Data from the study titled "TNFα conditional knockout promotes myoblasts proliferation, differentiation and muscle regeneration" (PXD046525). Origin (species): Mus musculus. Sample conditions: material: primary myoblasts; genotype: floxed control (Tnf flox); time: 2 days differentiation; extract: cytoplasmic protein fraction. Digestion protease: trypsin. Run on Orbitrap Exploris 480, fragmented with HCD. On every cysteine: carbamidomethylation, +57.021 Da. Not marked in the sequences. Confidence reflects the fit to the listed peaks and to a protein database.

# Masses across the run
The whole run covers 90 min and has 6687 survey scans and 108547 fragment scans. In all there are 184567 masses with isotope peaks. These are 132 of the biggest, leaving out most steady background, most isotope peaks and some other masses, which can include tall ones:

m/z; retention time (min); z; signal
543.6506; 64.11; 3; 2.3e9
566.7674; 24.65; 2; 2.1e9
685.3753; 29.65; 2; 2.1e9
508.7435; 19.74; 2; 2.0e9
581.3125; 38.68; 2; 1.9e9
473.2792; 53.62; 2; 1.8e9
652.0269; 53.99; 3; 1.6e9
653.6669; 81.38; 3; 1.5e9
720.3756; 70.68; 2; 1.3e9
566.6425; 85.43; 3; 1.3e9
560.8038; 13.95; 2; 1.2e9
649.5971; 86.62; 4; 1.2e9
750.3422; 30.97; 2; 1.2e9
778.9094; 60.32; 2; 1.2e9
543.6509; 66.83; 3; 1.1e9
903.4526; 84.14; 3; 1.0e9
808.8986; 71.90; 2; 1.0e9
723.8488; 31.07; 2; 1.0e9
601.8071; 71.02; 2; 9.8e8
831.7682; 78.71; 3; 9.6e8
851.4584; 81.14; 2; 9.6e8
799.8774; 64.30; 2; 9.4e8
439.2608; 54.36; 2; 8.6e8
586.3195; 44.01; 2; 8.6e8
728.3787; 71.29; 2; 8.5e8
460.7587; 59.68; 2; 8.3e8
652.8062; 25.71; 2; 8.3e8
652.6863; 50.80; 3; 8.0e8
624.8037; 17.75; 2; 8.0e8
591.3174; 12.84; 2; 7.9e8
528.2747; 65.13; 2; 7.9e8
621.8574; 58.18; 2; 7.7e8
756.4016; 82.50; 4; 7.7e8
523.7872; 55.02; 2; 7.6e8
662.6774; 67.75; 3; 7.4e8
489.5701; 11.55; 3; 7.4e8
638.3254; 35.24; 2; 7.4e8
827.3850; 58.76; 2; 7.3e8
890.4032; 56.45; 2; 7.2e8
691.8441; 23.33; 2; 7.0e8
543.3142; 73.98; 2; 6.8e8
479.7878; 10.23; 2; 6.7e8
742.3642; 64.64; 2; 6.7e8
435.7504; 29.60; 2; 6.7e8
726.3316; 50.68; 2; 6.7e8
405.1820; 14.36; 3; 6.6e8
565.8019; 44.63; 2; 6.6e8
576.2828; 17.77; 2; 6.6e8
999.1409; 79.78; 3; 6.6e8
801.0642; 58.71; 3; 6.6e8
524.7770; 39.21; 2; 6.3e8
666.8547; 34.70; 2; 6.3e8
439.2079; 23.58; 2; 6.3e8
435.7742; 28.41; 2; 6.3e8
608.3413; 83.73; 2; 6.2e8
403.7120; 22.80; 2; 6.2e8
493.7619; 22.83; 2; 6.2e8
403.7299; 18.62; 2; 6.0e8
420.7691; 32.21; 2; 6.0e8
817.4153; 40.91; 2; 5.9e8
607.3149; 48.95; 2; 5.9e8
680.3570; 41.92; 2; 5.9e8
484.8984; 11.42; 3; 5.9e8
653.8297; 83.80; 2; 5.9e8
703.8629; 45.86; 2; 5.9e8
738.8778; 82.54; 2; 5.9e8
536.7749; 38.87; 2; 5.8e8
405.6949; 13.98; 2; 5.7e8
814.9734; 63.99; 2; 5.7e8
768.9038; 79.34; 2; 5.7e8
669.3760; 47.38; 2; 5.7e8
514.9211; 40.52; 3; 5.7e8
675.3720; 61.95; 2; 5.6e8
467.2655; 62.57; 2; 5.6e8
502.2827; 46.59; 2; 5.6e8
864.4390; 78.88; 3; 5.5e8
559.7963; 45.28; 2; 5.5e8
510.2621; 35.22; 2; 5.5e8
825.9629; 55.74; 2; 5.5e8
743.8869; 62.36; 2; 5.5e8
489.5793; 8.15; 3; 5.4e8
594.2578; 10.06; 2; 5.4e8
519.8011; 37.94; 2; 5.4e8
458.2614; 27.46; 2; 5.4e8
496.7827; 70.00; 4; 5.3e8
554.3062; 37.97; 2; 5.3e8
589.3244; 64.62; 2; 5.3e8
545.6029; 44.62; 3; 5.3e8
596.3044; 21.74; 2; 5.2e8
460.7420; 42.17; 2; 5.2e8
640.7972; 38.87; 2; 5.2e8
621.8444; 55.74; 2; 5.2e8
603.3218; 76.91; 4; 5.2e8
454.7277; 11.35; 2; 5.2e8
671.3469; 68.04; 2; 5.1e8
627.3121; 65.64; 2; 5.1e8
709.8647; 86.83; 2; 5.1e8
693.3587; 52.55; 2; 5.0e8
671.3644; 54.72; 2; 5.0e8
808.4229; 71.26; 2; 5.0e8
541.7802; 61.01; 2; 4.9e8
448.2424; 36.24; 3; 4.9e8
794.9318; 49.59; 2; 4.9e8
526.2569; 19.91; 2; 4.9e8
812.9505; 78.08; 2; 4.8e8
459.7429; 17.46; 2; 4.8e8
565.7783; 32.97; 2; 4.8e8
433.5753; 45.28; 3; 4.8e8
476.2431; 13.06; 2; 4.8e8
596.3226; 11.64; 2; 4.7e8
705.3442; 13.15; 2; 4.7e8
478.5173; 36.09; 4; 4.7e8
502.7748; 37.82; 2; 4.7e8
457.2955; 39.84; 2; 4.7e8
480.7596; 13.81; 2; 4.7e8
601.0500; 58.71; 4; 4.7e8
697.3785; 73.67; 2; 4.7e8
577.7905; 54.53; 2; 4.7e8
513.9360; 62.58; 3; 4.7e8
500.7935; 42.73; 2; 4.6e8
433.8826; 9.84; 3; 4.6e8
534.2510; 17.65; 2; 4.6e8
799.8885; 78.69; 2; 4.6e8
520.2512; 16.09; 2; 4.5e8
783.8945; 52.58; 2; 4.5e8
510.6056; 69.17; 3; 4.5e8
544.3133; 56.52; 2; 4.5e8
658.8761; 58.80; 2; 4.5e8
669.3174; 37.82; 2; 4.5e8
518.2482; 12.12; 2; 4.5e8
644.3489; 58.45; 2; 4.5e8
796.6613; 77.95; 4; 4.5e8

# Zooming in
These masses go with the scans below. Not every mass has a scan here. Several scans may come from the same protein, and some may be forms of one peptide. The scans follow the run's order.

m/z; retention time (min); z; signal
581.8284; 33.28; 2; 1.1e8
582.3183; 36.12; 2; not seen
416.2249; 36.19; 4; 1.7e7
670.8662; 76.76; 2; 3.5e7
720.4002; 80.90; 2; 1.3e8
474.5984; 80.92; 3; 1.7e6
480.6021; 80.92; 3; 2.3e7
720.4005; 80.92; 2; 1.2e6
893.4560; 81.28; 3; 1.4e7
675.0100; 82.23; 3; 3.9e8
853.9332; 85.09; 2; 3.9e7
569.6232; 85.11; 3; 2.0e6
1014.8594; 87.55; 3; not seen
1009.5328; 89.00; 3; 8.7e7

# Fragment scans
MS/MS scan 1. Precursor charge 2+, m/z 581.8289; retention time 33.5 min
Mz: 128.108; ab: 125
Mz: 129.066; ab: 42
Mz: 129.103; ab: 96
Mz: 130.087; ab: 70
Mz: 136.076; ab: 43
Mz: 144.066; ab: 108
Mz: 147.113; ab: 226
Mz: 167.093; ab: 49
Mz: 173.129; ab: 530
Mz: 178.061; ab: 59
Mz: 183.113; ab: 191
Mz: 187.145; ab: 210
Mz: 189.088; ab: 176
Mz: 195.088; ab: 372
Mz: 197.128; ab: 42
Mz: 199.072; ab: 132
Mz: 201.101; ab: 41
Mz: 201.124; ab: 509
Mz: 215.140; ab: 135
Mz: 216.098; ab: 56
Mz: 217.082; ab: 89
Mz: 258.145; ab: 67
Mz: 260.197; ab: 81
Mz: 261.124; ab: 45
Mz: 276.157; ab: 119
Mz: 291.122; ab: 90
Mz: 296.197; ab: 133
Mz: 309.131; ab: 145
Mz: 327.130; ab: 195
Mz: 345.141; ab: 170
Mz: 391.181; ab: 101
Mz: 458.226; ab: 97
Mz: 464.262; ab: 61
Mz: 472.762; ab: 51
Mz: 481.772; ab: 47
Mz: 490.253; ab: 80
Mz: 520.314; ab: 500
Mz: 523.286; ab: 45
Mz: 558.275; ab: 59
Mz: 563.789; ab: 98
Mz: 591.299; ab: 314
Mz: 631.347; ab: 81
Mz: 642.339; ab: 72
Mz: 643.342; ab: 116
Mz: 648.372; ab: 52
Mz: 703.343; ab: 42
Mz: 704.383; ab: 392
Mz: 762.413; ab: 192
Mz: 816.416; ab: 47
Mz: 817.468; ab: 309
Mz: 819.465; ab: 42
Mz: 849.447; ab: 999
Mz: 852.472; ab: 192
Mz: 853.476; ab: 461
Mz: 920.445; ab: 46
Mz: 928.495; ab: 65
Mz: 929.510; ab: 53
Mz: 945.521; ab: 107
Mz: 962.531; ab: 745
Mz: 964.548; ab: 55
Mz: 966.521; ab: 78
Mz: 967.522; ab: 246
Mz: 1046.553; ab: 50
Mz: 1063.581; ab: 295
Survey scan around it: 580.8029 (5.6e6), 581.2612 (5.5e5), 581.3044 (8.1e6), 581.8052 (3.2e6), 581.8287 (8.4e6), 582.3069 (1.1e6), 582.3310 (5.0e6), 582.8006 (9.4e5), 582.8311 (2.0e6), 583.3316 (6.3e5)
Candidates, best first:
1. VTLSNQPYIK	99%
Protein: Thy-1 membrane glycoprotein (Thy1, P01831)
Marked peaks: 129.103 -> y1-H2O, 130.087 -> y1-NH3, 136.076 -> imm. Y, 147.113 -> y1, 173.129 -> a2, 183.113 -> b2-H2O, 187.145 -> TL-CO internal, 197.128 -> TL-H2O internal, 201.124 -> b2, 215.140 -> TL internal, 260.197 -> y2, 261.124 -> PY internal, 296.197 -> b3-H2O, 472.762 -> y8-H2O^2+, 481.772 -> y8^2+, 520.314 -> y4, 523.286 -> y9-H2O^2+, 631.347 -> y5-NH3, 643.342 -> b6, 648.372 -> y5, 762.413 -> y6, 849.447 -> y7, 962.531 -> y8, 1046.553 -> y9-NH3, 1063.581 -> y9
Probably mixed in: GHNPLPSPWR/2 at m/z 580.80, with 195.088 -> b2, 309.131 -> b3, 642.339 -> y5, 852.472 -> y7, 966.521 -> y8

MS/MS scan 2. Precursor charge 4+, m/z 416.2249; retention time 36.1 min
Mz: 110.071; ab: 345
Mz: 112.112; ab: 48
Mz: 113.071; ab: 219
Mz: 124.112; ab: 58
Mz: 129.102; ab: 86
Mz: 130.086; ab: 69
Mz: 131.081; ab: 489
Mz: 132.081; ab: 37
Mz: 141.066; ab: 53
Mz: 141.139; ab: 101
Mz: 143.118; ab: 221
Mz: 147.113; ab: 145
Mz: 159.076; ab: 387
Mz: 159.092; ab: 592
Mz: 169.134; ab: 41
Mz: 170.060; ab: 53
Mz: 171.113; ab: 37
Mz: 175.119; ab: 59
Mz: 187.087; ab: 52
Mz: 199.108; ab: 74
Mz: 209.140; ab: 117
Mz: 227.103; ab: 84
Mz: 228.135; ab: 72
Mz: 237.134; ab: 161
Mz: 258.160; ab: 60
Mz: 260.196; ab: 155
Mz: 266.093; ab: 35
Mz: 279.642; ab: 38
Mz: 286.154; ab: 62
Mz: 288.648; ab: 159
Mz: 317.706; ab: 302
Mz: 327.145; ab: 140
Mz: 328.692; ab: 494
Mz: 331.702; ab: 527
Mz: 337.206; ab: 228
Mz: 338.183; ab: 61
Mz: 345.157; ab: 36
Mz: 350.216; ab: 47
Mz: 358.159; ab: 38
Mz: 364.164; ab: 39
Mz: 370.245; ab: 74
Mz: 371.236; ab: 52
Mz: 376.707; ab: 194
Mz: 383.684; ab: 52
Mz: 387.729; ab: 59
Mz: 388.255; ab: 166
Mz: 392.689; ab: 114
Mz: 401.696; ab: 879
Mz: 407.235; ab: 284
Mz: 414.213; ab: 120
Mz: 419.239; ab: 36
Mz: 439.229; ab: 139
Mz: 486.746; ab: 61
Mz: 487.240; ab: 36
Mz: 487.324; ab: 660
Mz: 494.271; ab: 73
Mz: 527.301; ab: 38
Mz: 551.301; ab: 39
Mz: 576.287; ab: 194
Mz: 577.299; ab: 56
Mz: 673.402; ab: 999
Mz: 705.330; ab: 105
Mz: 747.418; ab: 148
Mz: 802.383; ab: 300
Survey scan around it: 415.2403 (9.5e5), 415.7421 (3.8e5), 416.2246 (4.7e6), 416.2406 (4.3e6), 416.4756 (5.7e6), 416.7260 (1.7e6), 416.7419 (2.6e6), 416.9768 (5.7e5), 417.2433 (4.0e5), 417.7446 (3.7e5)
Candidates, best first:
1. HVLSGT(-18.01)LGIPEHTYR	80%
2. HVLS(-18.01)GTLGIPEHTYR	5%
Positional isomers that this scan does not fully resolve.
Protein: Thy-1 membrane glycoprotein (Thy1, P01831)
Marked peaks, taking the likeliest candidate: 110.071 -> imm. H, 175.119 -> y1, 209.140 -> a2, 237.134 -> b2, 279.642 -> y4-H2O^2+, 288.648 -> y4^2+, 338.183 -> y2, 350.216 -> b3, 364.164 -> PEH internal, 392.689 -> y6-H2O^2+, 401.696 -> y6^2+, 419.239 -> b4-H2O, 439.229 -> y3, 486.746 -> y8^2+, 494.271 -> b5, 576.287 -> y4, 705.330 -> y5, 747.418 -> b8, 802.383 -> y6

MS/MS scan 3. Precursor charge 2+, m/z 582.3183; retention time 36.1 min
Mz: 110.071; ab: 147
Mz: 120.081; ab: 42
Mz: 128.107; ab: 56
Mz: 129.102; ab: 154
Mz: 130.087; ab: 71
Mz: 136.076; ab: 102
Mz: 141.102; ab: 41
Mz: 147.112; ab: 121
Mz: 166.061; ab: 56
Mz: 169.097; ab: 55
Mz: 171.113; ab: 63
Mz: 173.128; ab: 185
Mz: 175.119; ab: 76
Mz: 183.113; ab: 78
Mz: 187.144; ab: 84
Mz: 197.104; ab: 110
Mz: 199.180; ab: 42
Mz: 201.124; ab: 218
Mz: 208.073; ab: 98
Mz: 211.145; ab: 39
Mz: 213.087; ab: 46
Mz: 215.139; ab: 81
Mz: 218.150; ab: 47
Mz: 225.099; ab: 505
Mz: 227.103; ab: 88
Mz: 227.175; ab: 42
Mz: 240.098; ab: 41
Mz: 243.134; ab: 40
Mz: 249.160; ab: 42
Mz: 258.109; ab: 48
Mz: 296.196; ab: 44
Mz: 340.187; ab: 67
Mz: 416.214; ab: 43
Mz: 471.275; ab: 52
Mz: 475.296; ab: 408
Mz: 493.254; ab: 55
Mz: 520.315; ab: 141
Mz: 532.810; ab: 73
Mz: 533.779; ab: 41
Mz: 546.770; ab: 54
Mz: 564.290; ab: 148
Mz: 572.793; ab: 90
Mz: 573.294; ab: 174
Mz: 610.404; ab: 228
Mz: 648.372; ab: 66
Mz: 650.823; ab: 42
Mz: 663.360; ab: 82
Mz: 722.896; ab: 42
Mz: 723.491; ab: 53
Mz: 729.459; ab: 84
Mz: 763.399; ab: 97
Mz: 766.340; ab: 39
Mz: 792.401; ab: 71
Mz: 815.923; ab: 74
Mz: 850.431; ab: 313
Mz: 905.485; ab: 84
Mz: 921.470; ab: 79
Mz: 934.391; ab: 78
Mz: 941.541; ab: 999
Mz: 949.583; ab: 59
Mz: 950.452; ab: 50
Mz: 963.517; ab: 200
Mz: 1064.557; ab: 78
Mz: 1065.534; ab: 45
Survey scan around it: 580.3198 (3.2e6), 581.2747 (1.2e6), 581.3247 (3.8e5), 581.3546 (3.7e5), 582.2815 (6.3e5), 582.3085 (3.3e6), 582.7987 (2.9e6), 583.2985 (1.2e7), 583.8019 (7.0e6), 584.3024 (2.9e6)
Relative to scan 1, this peptide measures about 0.98 Da heavier. Shared peaks include that scan's b2, y1, y4 and y5. Shifted by that mass: scan 1's y6 to 763.399, y7 to 850.431, y8 to 963.517, y9 to 1064.557.
Candidates, best first:
1. VTLSN(+0.98)QPYIK	98%
Protein: Thy-1 membrane glycoprotein (Thy1, P01831)
Marked peaks: 129.102 -> y1-H2O, 130.087 -> y1-NH3, 136.076 -> imm. Y, 147.112 -> y1, 173.128 -> a2, 183.113 -> b2-H2O, 201.124 -> b2, 296.196 -> b3-H2O, 520.315 -> y4, 648.372 -> y5, 763.399 -> y6, 850.431 -> y7, 963.517 -> y8, 1064.557 -> y9

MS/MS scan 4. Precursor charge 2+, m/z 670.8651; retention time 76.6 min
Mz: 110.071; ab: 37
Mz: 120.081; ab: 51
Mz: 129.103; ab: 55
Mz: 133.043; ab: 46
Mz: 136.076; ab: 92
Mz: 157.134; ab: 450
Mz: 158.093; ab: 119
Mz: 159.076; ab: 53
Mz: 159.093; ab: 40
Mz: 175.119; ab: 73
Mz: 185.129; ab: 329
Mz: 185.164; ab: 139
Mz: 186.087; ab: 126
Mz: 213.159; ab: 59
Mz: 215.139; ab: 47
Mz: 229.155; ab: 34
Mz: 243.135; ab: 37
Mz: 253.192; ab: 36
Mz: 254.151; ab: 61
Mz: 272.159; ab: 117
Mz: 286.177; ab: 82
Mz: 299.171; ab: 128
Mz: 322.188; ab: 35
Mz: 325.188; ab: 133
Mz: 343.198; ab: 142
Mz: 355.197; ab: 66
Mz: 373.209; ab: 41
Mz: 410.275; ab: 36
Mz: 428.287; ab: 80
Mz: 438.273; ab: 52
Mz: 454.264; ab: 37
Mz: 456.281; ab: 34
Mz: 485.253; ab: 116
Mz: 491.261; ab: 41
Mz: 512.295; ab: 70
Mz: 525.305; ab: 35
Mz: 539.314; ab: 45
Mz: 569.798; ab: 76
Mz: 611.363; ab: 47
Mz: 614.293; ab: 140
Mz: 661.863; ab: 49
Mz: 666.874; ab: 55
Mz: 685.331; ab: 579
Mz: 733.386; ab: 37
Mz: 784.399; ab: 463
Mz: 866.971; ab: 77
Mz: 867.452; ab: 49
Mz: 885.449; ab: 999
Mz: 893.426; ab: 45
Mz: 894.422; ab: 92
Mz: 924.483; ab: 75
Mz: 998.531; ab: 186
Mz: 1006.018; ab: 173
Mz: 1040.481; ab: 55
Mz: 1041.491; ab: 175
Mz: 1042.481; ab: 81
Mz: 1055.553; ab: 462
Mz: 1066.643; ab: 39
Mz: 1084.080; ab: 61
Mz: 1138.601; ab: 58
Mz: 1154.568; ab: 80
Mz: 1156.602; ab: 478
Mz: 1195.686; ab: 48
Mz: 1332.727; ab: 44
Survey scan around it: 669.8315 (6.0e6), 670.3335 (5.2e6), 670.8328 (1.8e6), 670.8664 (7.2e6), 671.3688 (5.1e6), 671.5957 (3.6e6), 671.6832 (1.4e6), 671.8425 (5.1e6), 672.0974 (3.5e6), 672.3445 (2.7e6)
Candidates, best first:
1. ALTGLTVAEYFR	99%
Protein: ATP synthase F(1) complex catalytic subunit beta, mitochondrial (Atp5f1b, P56480)
Marked peaks: 120.081 -> imm. F, 136.076 -> imm. Y, 157.134 -> a2, 158.093 -> y1-NH3, 159.076 -> TG internal, 175.119 -> y1, 185.129 -> b2, 215.139 -> LT internal, 254.151 -> LTG-H2O internal, 272.159 -> LTG internal, 286.177 -> b3, 322.188 -> y2, 325.188 -> b4-H2O, 343.198 -> b4, 373.209 -> TGLT internal, 428.287 -> a5, 438.273 -> b5-H2O, 456.281 -> b5, 485.253 -> y3, 491.261 -> y8-NH3^2+, 539.314 -> b6-H2O, 569.798 -> y10-H2O^2+, 614.293 -> y4, 661.863 -> precursor-H2O^2+, 685.331 -> y5, 784.399 -> y6, 885.449 -> y7, 998.531 -> y8, 1055.553 -> y9, 1156.602 -> y10

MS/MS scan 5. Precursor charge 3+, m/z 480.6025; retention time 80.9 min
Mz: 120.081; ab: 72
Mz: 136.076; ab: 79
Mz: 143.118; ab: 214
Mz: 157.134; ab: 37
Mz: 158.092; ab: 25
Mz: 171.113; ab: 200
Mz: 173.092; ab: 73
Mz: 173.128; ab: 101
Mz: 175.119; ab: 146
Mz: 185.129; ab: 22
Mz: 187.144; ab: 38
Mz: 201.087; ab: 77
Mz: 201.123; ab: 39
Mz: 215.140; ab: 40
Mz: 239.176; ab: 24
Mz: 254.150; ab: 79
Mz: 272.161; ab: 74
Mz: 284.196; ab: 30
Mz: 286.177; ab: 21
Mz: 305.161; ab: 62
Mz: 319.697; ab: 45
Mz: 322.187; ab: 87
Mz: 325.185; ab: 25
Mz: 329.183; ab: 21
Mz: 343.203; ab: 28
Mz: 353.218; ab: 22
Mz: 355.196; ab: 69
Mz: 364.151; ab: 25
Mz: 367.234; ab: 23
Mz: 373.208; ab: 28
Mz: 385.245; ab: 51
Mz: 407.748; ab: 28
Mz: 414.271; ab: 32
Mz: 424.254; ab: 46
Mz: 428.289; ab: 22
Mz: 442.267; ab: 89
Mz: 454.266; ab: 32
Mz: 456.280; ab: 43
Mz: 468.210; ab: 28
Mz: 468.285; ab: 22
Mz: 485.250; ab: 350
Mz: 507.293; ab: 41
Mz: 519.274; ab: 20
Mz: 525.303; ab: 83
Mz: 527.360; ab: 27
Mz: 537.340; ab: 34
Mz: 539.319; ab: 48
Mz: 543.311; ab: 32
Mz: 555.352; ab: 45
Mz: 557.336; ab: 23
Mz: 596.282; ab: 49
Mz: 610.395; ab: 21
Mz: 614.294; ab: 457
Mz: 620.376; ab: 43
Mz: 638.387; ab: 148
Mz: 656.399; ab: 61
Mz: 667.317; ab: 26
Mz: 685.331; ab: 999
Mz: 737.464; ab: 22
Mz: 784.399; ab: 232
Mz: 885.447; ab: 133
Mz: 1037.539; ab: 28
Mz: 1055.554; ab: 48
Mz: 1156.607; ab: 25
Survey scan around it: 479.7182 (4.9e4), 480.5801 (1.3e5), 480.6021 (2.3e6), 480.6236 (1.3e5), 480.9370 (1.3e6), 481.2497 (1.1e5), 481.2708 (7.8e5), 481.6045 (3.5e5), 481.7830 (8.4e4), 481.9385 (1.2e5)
Relative to scan 4, the neutral mass is about 99.07 Da heavier. Shared peaks include scan 4's y2, y3, y4, y5, y6, y7, y9 and y10. Moved by the same mass: that scan's b2 to 284.196 (b3 here), b3 to 385.245 (b4 here), b4 to 442.267 (b5 here), b5 to 555.352 (b6 here).
Candidates, best first:
1. VALTGLTVAEYFR	99%
Protein: ATP synthase F(1) complex catalytic subunit beta, mitochondrial (Atp5f1b, P56480)
Marked peaks: 120.081 -> imm. F, 136.076 -> imm. Y, 143.118 -> a2, 157.134 -> AL-CO internal, 158.092 -> y1-NH3, 171.113 -> b2, 173.092 -> AE-CO internal, 173.128 -> TV-CO internal, 175.119 -> y1, 185.129 -> AL internal, 187.144 -> LT-CO internal, 201.087 -> AE internal, 201.123 -> TV internal, 215.140 -> LT internal, 254.150 -> LTG-H2O internal, 272.161 -> LTG internal, 284.196 -> b3, 286.177 -> ALT internal, 305.161 -> y2-NH3, 322.187 -> y2, 364.151 -> AEY internal, 367.234 -> b4-H2O, 373.208 -> TGLT internal, 385.245 -> b4, 414.271 -> a5, 424.254 -> b5-H2O, 442.267 -> b5, 485.250 -> y3, 519.274 -> y9-H2O^2+, 537.340 -> b6-H2O, 555.352 -> b6, 596.282 -> y4-H2O, 614.294 -> y4, 638.387 -> b7-H2O, 656.399 -> b7, 667.317 -> y5-H2O, 685.331 -> y5, 784.399 -> y6, 885.447 -> y7, 1037.539 -> y9-H2O, 1055.554 -> y9, 1156.607 -> y10

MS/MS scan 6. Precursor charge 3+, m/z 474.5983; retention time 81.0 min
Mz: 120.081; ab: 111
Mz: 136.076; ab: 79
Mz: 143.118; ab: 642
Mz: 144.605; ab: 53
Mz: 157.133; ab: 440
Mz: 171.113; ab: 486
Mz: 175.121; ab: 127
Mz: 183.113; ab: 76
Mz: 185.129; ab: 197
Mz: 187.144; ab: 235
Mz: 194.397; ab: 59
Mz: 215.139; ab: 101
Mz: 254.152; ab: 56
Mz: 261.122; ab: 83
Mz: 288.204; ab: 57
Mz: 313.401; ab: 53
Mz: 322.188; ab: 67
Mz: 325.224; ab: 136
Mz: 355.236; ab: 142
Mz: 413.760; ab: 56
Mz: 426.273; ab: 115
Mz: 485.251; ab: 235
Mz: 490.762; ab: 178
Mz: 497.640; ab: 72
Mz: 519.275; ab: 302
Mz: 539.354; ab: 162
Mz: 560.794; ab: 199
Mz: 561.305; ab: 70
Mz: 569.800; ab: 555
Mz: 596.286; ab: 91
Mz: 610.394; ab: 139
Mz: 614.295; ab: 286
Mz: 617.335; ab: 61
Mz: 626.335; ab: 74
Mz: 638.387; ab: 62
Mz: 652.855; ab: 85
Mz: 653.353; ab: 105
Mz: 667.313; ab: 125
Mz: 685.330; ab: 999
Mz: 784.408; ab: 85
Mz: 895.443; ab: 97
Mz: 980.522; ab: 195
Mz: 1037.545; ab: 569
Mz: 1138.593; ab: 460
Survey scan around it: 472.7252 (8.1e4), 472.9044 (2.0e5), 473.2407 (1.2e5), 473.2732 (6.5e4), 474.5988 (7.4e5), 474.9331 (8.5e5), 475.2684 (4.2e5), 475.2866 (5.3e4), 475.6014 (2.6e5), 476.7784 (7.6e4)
Relative to scan 5, the neutral mass is about 18.01 Da lighter. Recurring here: that scan's b2, y1, y2, y3, y4, y5 and y6. Moved by the same mass: scan 5's b7 to 638.387, y9 to 1037.545, y10 to 1138.593.
Candidates, best first:
1. VALTGLT(-18.01)VAEYFR	85%
Protein: ATP synthase F(1) complex catalytic subunit beta, mitochondrial (Atp5f1b, P56480)
Marked peaks: 120.081 -> imm. F, 136.076 -> imm. Y, 143.118 -> a2, 157.133 -> AL-CO internal, 171.113 -> b2, 175.121 -> y1, 183.113 -> T(-18.01)V internal, 185.129 -> AL internal, 187.144 -> LT-CO internal, 215.139 -> LT internal, 254.152 -> GLT(-18.01) internal, 322.188 -> y2, 485.251 -> y3, 490.762 -> y8^2+, 519.275 -> y9^2+, 560.794 -> y10-H2O^2+, 569.800 -> y10^2+, 596.286 -> y4-H2O, 610.394 -> a7, 614.295 -> y4, 617.335 -> y11-H2O^2+, 626.335 -> y11^2+, 638.387 -> b7, 652.855 -> y12-H2O^2+, 653.353 -> y12-NH3^2+, 667.313 -> y5-H2O, 685.330 -> y5, 784.408 -> y6, 980.522 -> y8, 1037.545 -> y9, 1138.593 -> y10

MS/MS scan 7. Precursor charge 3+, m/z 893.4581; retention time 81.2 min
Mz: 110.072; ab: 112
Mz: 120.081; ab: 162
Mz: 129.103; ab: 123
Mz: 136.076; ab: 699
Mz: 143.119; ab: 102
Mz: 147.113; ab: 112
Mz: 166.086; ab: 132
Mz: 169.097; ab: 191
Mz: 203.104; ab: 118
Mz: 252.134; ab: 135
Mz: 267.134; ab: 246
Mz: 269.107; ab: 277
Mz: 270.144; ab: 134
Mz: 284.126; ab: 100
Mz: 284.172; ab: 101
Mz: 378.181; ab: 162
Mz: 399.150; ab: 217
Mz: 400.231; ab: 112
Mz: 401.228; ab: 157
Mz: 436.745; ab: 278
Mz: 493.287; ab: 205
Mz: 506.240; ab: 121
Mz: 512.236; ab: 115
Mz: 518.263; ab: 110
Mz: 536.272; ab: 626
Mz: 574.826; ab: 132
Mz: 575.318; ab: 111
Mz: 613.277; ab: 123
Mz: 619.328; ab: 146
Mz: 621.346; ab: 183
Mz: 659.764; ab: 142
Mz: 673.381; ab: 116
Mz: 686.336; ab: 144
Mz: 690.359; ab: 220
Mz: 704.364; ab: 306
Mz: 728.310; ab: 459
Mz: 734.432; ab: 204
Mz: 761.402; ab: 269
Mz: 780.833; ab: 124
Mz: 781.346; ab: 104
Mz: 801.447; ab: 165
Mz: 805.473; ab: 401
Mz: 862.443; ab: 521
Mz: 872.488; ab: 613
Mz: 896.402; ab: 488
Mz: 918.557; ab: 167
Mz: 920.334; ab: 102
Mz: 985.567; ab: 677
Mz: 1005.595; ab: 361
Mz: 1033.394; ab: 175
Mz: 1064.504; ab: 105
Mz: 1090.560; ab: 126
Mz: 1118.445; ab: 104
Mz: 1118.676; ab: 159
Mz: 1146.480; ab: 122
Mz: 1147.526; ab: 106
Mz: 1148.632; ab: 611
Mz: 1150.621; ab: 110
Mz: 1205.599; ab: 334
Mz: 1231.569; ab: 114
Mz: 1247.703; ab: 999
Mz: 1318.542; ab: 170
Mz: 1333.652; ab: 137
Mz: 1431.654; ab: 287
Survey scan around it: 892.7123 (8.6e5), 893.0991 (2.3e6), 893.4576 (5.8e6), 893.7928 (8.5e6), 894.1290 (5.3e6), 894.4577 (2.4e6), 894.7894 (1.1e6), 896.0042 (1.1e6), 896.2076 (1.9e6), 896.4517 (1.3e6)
Candidates, best first:
1. KGSITSVQAIYVPADDLTDPAPATTF	90%
Protein: ATP synthase F(1) complex catalytic subunit beta, mitochondrial (Atp5f1b, P56480)
Marked peaks: 120.081 -> imm. F, 136.076 -> imm. Y, 166.086 -> y1, 169.097 -> b2-NH3, 203.104 -> TT internal, 252.134 -> PAT-H2O internal, 267.134 -> y2, 270.144 -> PAT internal, 284.126 -> PAD internal, 399.150 -> PADD internal, 401.228 -> b8^2+, 436.745 -> b9^2+, 493.287 -> b10^2+, 512.236 -> PADDL internal, 518.263 -> y5-H2O, 536.272 -> y5, 574.826 -> b11^2+, 673.381 -> b7, 704.364 -> y7, 801.447 -> b8, 872.488 -> b9, 985.567 -> b10, 1148.632 -> b11, 1247.703 -> b12, 1431.654 -> y14

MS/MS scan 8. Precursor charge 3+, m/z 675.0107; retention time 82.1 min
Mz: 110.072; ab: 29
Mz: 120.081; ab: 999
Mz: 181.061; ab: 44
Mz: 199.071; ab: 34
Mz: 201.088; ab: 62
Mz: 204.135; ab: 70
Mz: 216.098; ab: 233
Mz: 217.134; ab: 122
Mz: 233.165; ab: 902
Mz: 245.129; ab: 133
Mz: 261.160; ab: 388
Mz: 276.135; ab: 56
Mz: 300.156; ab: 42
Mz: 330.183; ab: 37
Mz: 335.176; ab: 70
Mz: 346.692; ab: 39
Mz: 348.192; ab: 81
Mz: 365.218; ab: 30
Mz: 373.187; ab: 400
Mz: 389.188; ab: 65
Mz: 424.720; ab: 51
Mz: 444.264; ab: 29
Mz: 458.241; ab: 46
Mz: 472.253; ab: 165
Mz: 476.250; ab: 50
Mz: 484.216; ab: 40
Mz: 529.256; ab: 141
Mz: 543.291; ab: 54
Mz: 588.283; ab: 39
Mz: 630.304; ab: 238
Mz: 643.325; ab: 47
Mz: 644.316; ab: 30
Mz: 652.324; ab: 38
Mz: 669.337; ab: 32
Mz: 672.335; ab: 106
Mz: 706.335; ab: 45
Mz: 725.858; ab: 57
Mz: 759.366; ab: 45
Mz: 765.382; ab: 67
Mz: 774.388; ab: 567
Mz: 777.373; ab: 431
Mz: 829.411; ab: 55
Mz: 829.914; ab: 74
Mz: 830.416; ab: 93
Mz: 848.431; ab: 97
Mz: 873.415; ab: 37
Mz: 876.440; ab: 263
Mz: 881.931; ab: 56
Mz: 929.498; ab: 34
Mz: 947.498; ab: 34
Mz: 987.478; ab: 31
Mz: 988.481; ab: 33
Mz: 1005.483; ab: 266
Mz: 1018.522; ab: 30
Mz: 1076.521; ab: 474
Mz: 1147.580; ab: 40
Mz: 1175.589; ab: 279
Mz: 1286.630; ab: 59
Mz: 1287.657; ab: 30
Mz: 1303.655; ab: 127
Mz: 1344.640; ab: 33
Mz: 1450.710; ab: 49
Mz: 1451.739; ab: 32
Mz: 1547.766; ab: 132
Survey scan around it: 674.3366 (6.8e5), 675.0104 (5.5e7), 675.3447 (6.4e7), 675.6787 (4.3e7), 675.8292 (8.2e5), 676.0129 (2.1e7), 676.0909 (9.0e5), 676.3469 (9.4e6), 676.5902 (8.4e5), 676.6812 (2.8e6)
Candidates, best first:
1. FLSQPFQVAEVFTGHMGK	99%
Protein: ATP synthase F(1) complex catalytic subunit beta, mitochondrial (Atp5f1b, P56480)
Marked peaks: 110.072 -> imm. H, 120.081 -> imm. F, 201.088 -> AE internal, 204.135 -> y2, 216.098 -> SQ internal, 217.134 -> PF-CO internal, 233.165 -> a2, 245.129 -> PF internal, 261.160 -> b2, 276.135 -> FQ internal, 300.156 -> VAE internal, 330.183 -> b3-H2O, 335.176 -> y3, 348.192 -> b3, 373.187 -> QPF internal, 389.188 -> y7^2+, 458.241 -> b4-H2O, 472.253 -> PFQV internal, 476.250 -> b4, 529.256 -> y5, 543.291 -> PFQVA internal, 630.304 -> y6, 643.325 -> y12-H2O^2+, 652.324 -> y12^2+, 669.337 -> precursor-NH3^3+, 672.335 -> PFQVAE internal, 725.858 -> y13^2+, 759.366 -> y7-H2O, 765.382 -> y14-H2O^2+, 774.388 -> y14^2+, 777.373 -> y7, 829.411 -> y15-H2O^2+, 829.914 -> y15-H2O^2+ isotope, 830.416 -> b7-H2O, 848.431 -> b7, 873.415 -> y16-NH3^2+, 876.440 -> y8, 881.931 -> y16^2+, 947.498 -> b8, 987.478 -> y9-H2O, 988.481 -> y9-H2O isotope, 1005.483 -> y9, 1076.521 -> y10, 1147.580 -> b10, 1175.589 -> y11, 1286.630 -> y12-NH3, 1303.655 -> y12, 1450.710 -> y13, 1547.766 -> y14

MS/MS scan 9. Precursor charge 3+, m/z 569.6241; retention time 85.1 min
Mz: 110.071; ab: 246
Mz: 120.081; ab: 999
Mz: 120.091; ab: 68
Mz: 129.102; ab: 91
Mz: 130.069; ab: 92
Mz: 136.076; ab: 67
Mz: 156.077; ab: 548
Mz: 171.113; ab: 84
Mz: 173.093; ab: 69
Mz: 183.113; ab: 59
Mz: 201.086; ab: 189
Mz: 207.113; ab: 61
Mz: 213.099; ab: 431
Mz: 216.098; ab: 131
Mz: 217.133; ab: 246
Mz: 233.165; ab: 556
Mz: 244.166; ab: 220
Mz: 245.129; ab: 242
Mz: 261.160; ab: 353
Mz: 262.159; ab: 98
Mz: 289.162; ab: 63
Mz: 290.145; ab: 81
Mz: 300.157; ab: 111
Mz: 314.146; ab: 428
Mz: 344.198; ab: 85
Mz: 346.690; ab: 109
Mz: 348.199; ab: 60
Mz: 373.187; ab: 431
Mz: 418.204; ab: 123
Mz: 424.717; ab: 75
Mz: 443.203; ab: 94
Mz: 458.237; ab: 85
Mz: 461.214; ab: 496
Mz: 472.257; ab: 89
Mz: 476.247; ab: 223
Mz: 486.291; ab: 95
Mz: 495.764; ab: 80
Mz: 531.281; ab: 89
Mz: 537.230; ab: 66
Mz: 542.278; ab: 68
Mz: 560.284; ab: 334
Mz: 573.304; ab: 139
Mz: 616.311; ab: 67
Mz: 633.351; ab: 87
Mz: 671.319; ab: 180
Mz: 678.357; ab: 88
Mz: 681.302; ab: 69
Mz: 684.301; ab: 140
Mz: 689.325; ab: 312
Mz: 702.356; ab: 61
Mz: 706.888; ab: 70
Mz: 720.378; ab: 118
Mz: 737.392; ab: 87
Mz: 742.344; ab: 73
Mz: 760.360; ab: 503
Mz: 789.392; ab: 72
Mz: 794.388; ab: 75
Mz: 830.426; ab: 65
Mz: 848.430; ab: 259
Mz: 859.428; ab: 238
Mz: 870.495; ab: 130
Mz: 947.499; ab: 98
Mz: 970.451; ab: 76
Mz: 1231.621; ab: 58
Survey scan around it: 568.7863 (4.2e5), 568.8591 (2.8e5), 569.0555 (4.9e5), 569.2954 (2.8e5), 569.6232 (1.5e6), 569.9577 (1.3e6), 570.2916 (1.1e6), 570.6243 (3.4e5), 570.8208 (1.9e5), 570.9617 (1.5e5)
Relative to scan 8, this peptide measures about 316.16 Da lighter. The peaks in common include scan 8's b2, b4, b7 and b8. Shifted by that mass: scan 8's y5 to 213.099 (y2 here), y6 to 314.146 (y3 here), y7 to 461.214 (y4 here), y8 to 560.284 (y5 here), y9 to 689.325 (y6 here).
Candidates, best first:
1. FLSQPFQVAEVFTGH	99%
Protein: ATP synthase F(1) complex catalytic subunit beta, mitochondrial (Atp5f1b, P56480)
Marked peaks: 110.071 -> imm. H, 120.081 -> imm. F, 156.077 -> y1, 171.113 -> VA internal, 173.093 -> AE-CO internal, 201.086 -> AE internal, 213.099 -> y2, 216.098 -> SQ internal, 217.133 -> PF-CO internal, 233.165 -> a2, 245.129 -> PF internal, 261.160 -> b2, 300.157 -> VAE internal, 314.146 -> y3, 373.187 -> QPF internal, 443.203 -> y4-H2O, 458.237 -> b4-H2O, 461.214 -> y4, 472.257 -> PFQV internal, 476.247 -> b4, 542.278 -> y5-H2O, 560.284 -> y5, 573.304 -> b5, 616.311 -> y11^2+, 671.319 -> y6-H2O, 689.325 -> y6, 702.356 -> b6-H2O, 720.378 -> b6, 742.344 -> y7-H2O, 760.360 -> y7, 830.426 -> b7-H2O, 848.430 -> b7, 859.428 -> y8, 947.499 -> b8, 970.451 -> y9-NH3, 1231.621 -> y11

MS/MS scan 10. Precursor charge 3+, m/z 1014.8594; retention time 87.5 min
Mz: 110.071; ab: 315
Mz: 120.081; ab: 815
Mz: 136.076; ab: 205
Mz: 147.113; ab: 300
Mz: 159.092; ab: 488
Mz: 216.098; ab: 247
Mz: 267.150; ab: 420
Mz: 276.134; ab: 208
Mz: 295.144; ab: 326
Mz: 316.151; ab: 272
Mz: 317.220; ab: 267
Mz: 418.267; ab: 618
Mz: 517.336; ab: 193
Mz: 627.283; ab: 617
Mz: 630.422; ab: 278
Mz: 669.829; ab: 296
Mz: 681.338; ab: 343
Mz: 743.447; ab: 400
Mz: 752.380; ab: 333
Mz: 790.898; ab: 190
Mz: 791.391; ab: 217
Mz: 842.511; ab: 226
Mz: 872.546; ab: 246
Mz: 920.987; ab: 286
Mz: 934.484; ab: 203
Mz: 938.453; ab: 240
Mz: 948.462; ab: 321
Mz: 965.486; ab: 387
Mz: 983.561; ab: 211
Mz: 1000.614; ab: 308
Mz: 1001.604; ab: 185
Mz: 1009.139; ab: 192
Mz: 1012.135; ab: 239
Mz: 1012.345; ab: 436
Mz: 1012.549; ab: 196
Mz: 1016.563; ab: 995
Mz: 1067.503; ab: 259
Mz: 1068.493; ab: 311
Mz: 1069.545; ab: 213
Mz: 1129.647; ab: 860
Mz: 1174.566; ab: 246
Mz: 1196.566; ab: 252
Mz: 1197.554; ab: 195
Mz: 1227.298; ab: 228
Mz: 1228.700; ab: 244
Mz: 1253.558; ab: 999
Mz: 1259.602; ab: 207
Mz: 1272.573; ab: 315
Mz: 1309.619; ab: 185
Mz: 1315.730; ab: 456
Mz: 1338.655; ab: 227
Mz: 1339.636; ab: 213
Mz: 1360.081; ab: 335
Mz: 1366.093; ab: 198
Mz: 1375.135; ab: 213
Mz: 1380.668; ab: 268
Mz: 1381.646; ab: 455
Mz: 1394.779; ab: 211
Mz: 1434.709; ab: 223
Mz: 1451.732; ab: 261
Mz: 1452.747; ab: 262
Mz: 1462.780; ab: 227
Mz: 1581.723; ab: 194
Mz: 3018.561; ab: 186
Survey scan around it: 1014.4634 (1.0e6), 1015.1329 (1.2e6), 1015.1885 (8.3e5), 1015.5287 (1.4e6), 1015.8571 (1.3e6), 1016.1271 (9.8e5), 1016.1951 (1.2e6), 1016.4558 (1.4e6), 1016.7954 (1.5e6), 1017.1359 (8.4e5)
Candidates, best first:
1. QFAPIHAEAPEFIEM(+15.99)SVEQEILVTGIK	99%
Protein: ATP synthase F(1) complex catalytic subunit beta, mitochondrial (Atp5f1b, P56480)
Marked peaks: 110.071 -> imm. H, 120.081 -> imm. F, 147.113 -> y1, 276.134 -> b2, 316.151 -> SVE internal, 317.220 -> y3, 418.267 -> y4, 517.336 -> y5, 630.422 -> y6, 669.829 -> b12^2+, 790.898 -> b14^2+, 872.546 -> y8, 948.462 -> b9-NH3, 965.486 -> b9, 983.561 -> y9-NH3, 1000.614 -> y9, 1129.647 -> y10, 1174.566 -> b11-NH3, 1228.700 -> y11, 1315.730 -> y12, 1338.655 -> b12, 1434.709 -> b13-NH3, 1451.732 -> b13, 1452.747 -> b13 isotope, 1462.780 -> y13
Probably mixed in: FFETCDLDNDKYIALEEWAGCFGIK/3 at m/z 1014.46, with 295.144 -> b2, 681.338 -> y6, 752.380 -> y7, 938.453 -> y8, 1067.503 -> y9, 1309.619 -> y11, 1380.668 -> y12

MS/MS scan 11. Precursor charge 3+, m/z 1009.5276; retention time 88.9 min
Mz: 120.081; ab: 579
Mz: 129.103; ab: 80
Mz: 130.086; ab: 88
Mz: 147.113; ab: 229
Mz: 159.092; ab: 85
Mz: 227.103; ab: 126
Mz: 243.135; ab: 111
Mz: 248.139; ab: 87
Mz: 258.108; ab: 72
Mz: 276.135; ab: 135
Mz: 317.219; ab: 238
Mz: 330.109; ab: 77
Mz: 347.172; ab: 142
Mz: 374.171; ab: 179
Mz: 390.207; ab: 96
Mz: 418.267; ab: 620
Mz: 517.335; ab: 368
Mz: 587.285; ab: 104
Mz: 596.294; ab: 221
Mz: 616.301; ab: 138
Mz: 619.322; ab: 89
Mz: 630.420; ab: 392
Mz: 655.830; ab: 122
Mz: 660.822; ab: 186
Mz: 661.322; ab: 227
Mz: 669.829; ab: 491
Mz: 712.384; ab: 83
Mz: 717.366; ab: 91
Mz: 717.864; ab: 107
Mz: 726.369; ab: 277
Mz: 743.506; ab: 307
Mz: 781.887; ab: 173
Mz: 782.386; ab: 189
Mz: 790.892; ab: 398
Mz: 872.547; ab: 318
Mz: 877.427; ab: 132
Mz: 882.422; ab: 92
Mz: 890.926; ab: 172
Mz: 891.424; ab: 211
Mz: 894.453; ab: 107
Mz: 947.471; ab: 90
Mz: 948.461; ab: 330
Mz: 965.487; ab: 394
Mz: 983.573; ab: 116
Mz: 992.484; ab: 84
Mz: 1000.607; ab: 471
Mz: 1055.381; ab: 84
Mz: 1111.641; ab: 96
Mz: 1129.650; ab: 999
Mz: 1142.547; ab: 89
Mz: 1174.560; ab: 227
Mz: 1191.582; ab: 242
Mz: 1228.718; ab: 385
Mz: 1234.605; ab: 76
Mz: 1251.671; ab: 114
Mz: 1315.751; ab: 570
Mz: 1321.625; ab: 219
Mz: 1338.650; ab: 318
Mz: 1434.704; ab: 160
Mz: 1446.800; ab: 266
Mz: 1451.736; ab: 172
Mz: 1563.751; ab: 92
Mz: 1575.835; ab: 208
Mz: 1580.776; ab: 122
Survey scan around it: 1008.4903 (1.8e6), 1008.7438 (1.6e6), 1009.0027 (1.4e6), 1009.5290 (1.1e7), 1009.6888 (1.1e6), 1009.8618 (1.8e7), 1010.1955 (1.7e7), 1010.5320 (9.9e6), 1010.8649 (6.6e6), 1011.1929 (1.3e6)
Relative to scan 10, the neutral mass is about 16.00 Da lighter. The peaks in common include scan 10's y4, y5, y6, y8, y9, y10, y11 and y12. Shifted by that mass: that scan's y13 to 1446.800.
Candidates, best first:
1. QFAPIHAEAPEFIEMSVEQEILVTGIK	99%
Protein: ATP synthase F(1) complex catalytic subunit beta, mitochondrial (Atp5f1b, P56480)
Marked peaks: 120.081 -> imm. F, 129.103 -> y1-H2O, 130.086 -> y1-NH3, 147.113 -> y1, 227.103 -> PE internal, 243.135 -> IE internal, 248.139 -> a2, 258.108 -> EQ internal, 276.135 -> b2, 317.219 -> y3, 347.172 -> b3, 374.171 -> PEF internal, 418.267 -> y4, 517.335 -> y5, 587.285 -> b11-H2O^2+, 596.294 -> b11^2+, 616.301 -> PEFIE internal, 619.322 -> PIHAEA internal, 630.420 -> y6, 660.822 -> b12-H2O^2+, 661.322 -> b12-NH3^2+, 669.829 -> b12^2+, 717.366 -> b13-H2O^2+, 717.864 -> b13-NH3^2+, 726.369 -> b13^2+, 743.506 -> y7, 781.887 -> b14-H2O^2+, 782.386 -> b14-NH3^2+, 790.892 -> b14^2+, 872.547 -> y8, 877.427 -> b8-NH3, 890.926 -> b16-H2O^2+, 891.424 -> b16-NH3^2+, 894.453 -> b8, 947.471 -> b9-H2O, 948.461 -> b9-NH3, 965.487 -> b9, 983.573 -> y9-NH3, 1000.607 -> y9, 1111.641 -> y10-H2O, 1129.650 -> y10, 1174.560 -> b11-NH3, 1191.582 -> b11, 1228.718 -> y11, 1315.751 -> y12, 1321.625 -> b12-NH3, 1338.650 -> b12, 1434.704 -> b13-NH3, 1446.800 -> y13, 1451.736 -> b13, 1563.751 -> b14-NH3, 1575.835 -> y14, 1580.776 -> b14

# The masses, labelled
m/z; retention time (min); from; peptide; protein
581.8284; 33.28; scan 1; VTLSNQPYIK; Thy1
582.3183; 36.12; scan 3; VTLSN(+0.98)QPYIK; Thy1
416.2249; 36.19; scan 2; HVLSGT(-18.01)LGIPEHTYR (site uncertain); Thy1
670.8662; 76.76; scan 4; ALTGLTVAEYFR; Atp5f1b
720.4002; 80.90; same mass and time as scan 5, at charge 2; VALTGLTVAEYFR; Atp5f1b
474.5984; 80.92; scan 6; VALTGLT(-18.01)VAEYFR; Atp5f1b
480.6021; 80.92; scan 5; VALTGLTVAEYFR; Atp5f1b
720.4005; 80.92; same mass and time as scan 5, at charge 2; VALTGLTVAEYFR; Atp5f1b
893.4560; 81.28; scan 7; KGSITSVQAIYVPADDLTDPAPATTF; Atp5f1b
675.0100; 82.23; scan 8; FLSQPFQVAEVFTGHMGK; Atp5f1b
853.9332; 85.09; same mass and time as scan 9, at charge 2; FLSQPFQVAEVFTGH; Atp5f1b
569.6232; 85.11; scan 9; FLSQPFQVAEVFTGH; Atp5f1b
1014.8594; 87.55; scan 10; QFAPIHAEAPEFIEM(+15.99)SVEQEILVTGIK; Atp5f1b
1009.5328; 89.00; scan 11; QFAPIHAEAPEFIEMSVEQEILVTGIK; Atp5f1b

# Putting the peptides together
- Scans 1, 2 and 3: 2 peptides of Thy-1 membrane glycoprotein (Thy1, P01831). These scans cover residues 62-76 and 79-88 of its 162 residues.
- Scans 4, 5, 6, 7, 8, 9, 10 and 11: 6 peptides of ATP synthase F(1) complex catalytic subunit beta, mitochondrial (Atp5f1b, P56480). These scans cover residues 162-188, 282-294, 351-376 and 463-480 of its 529 residues.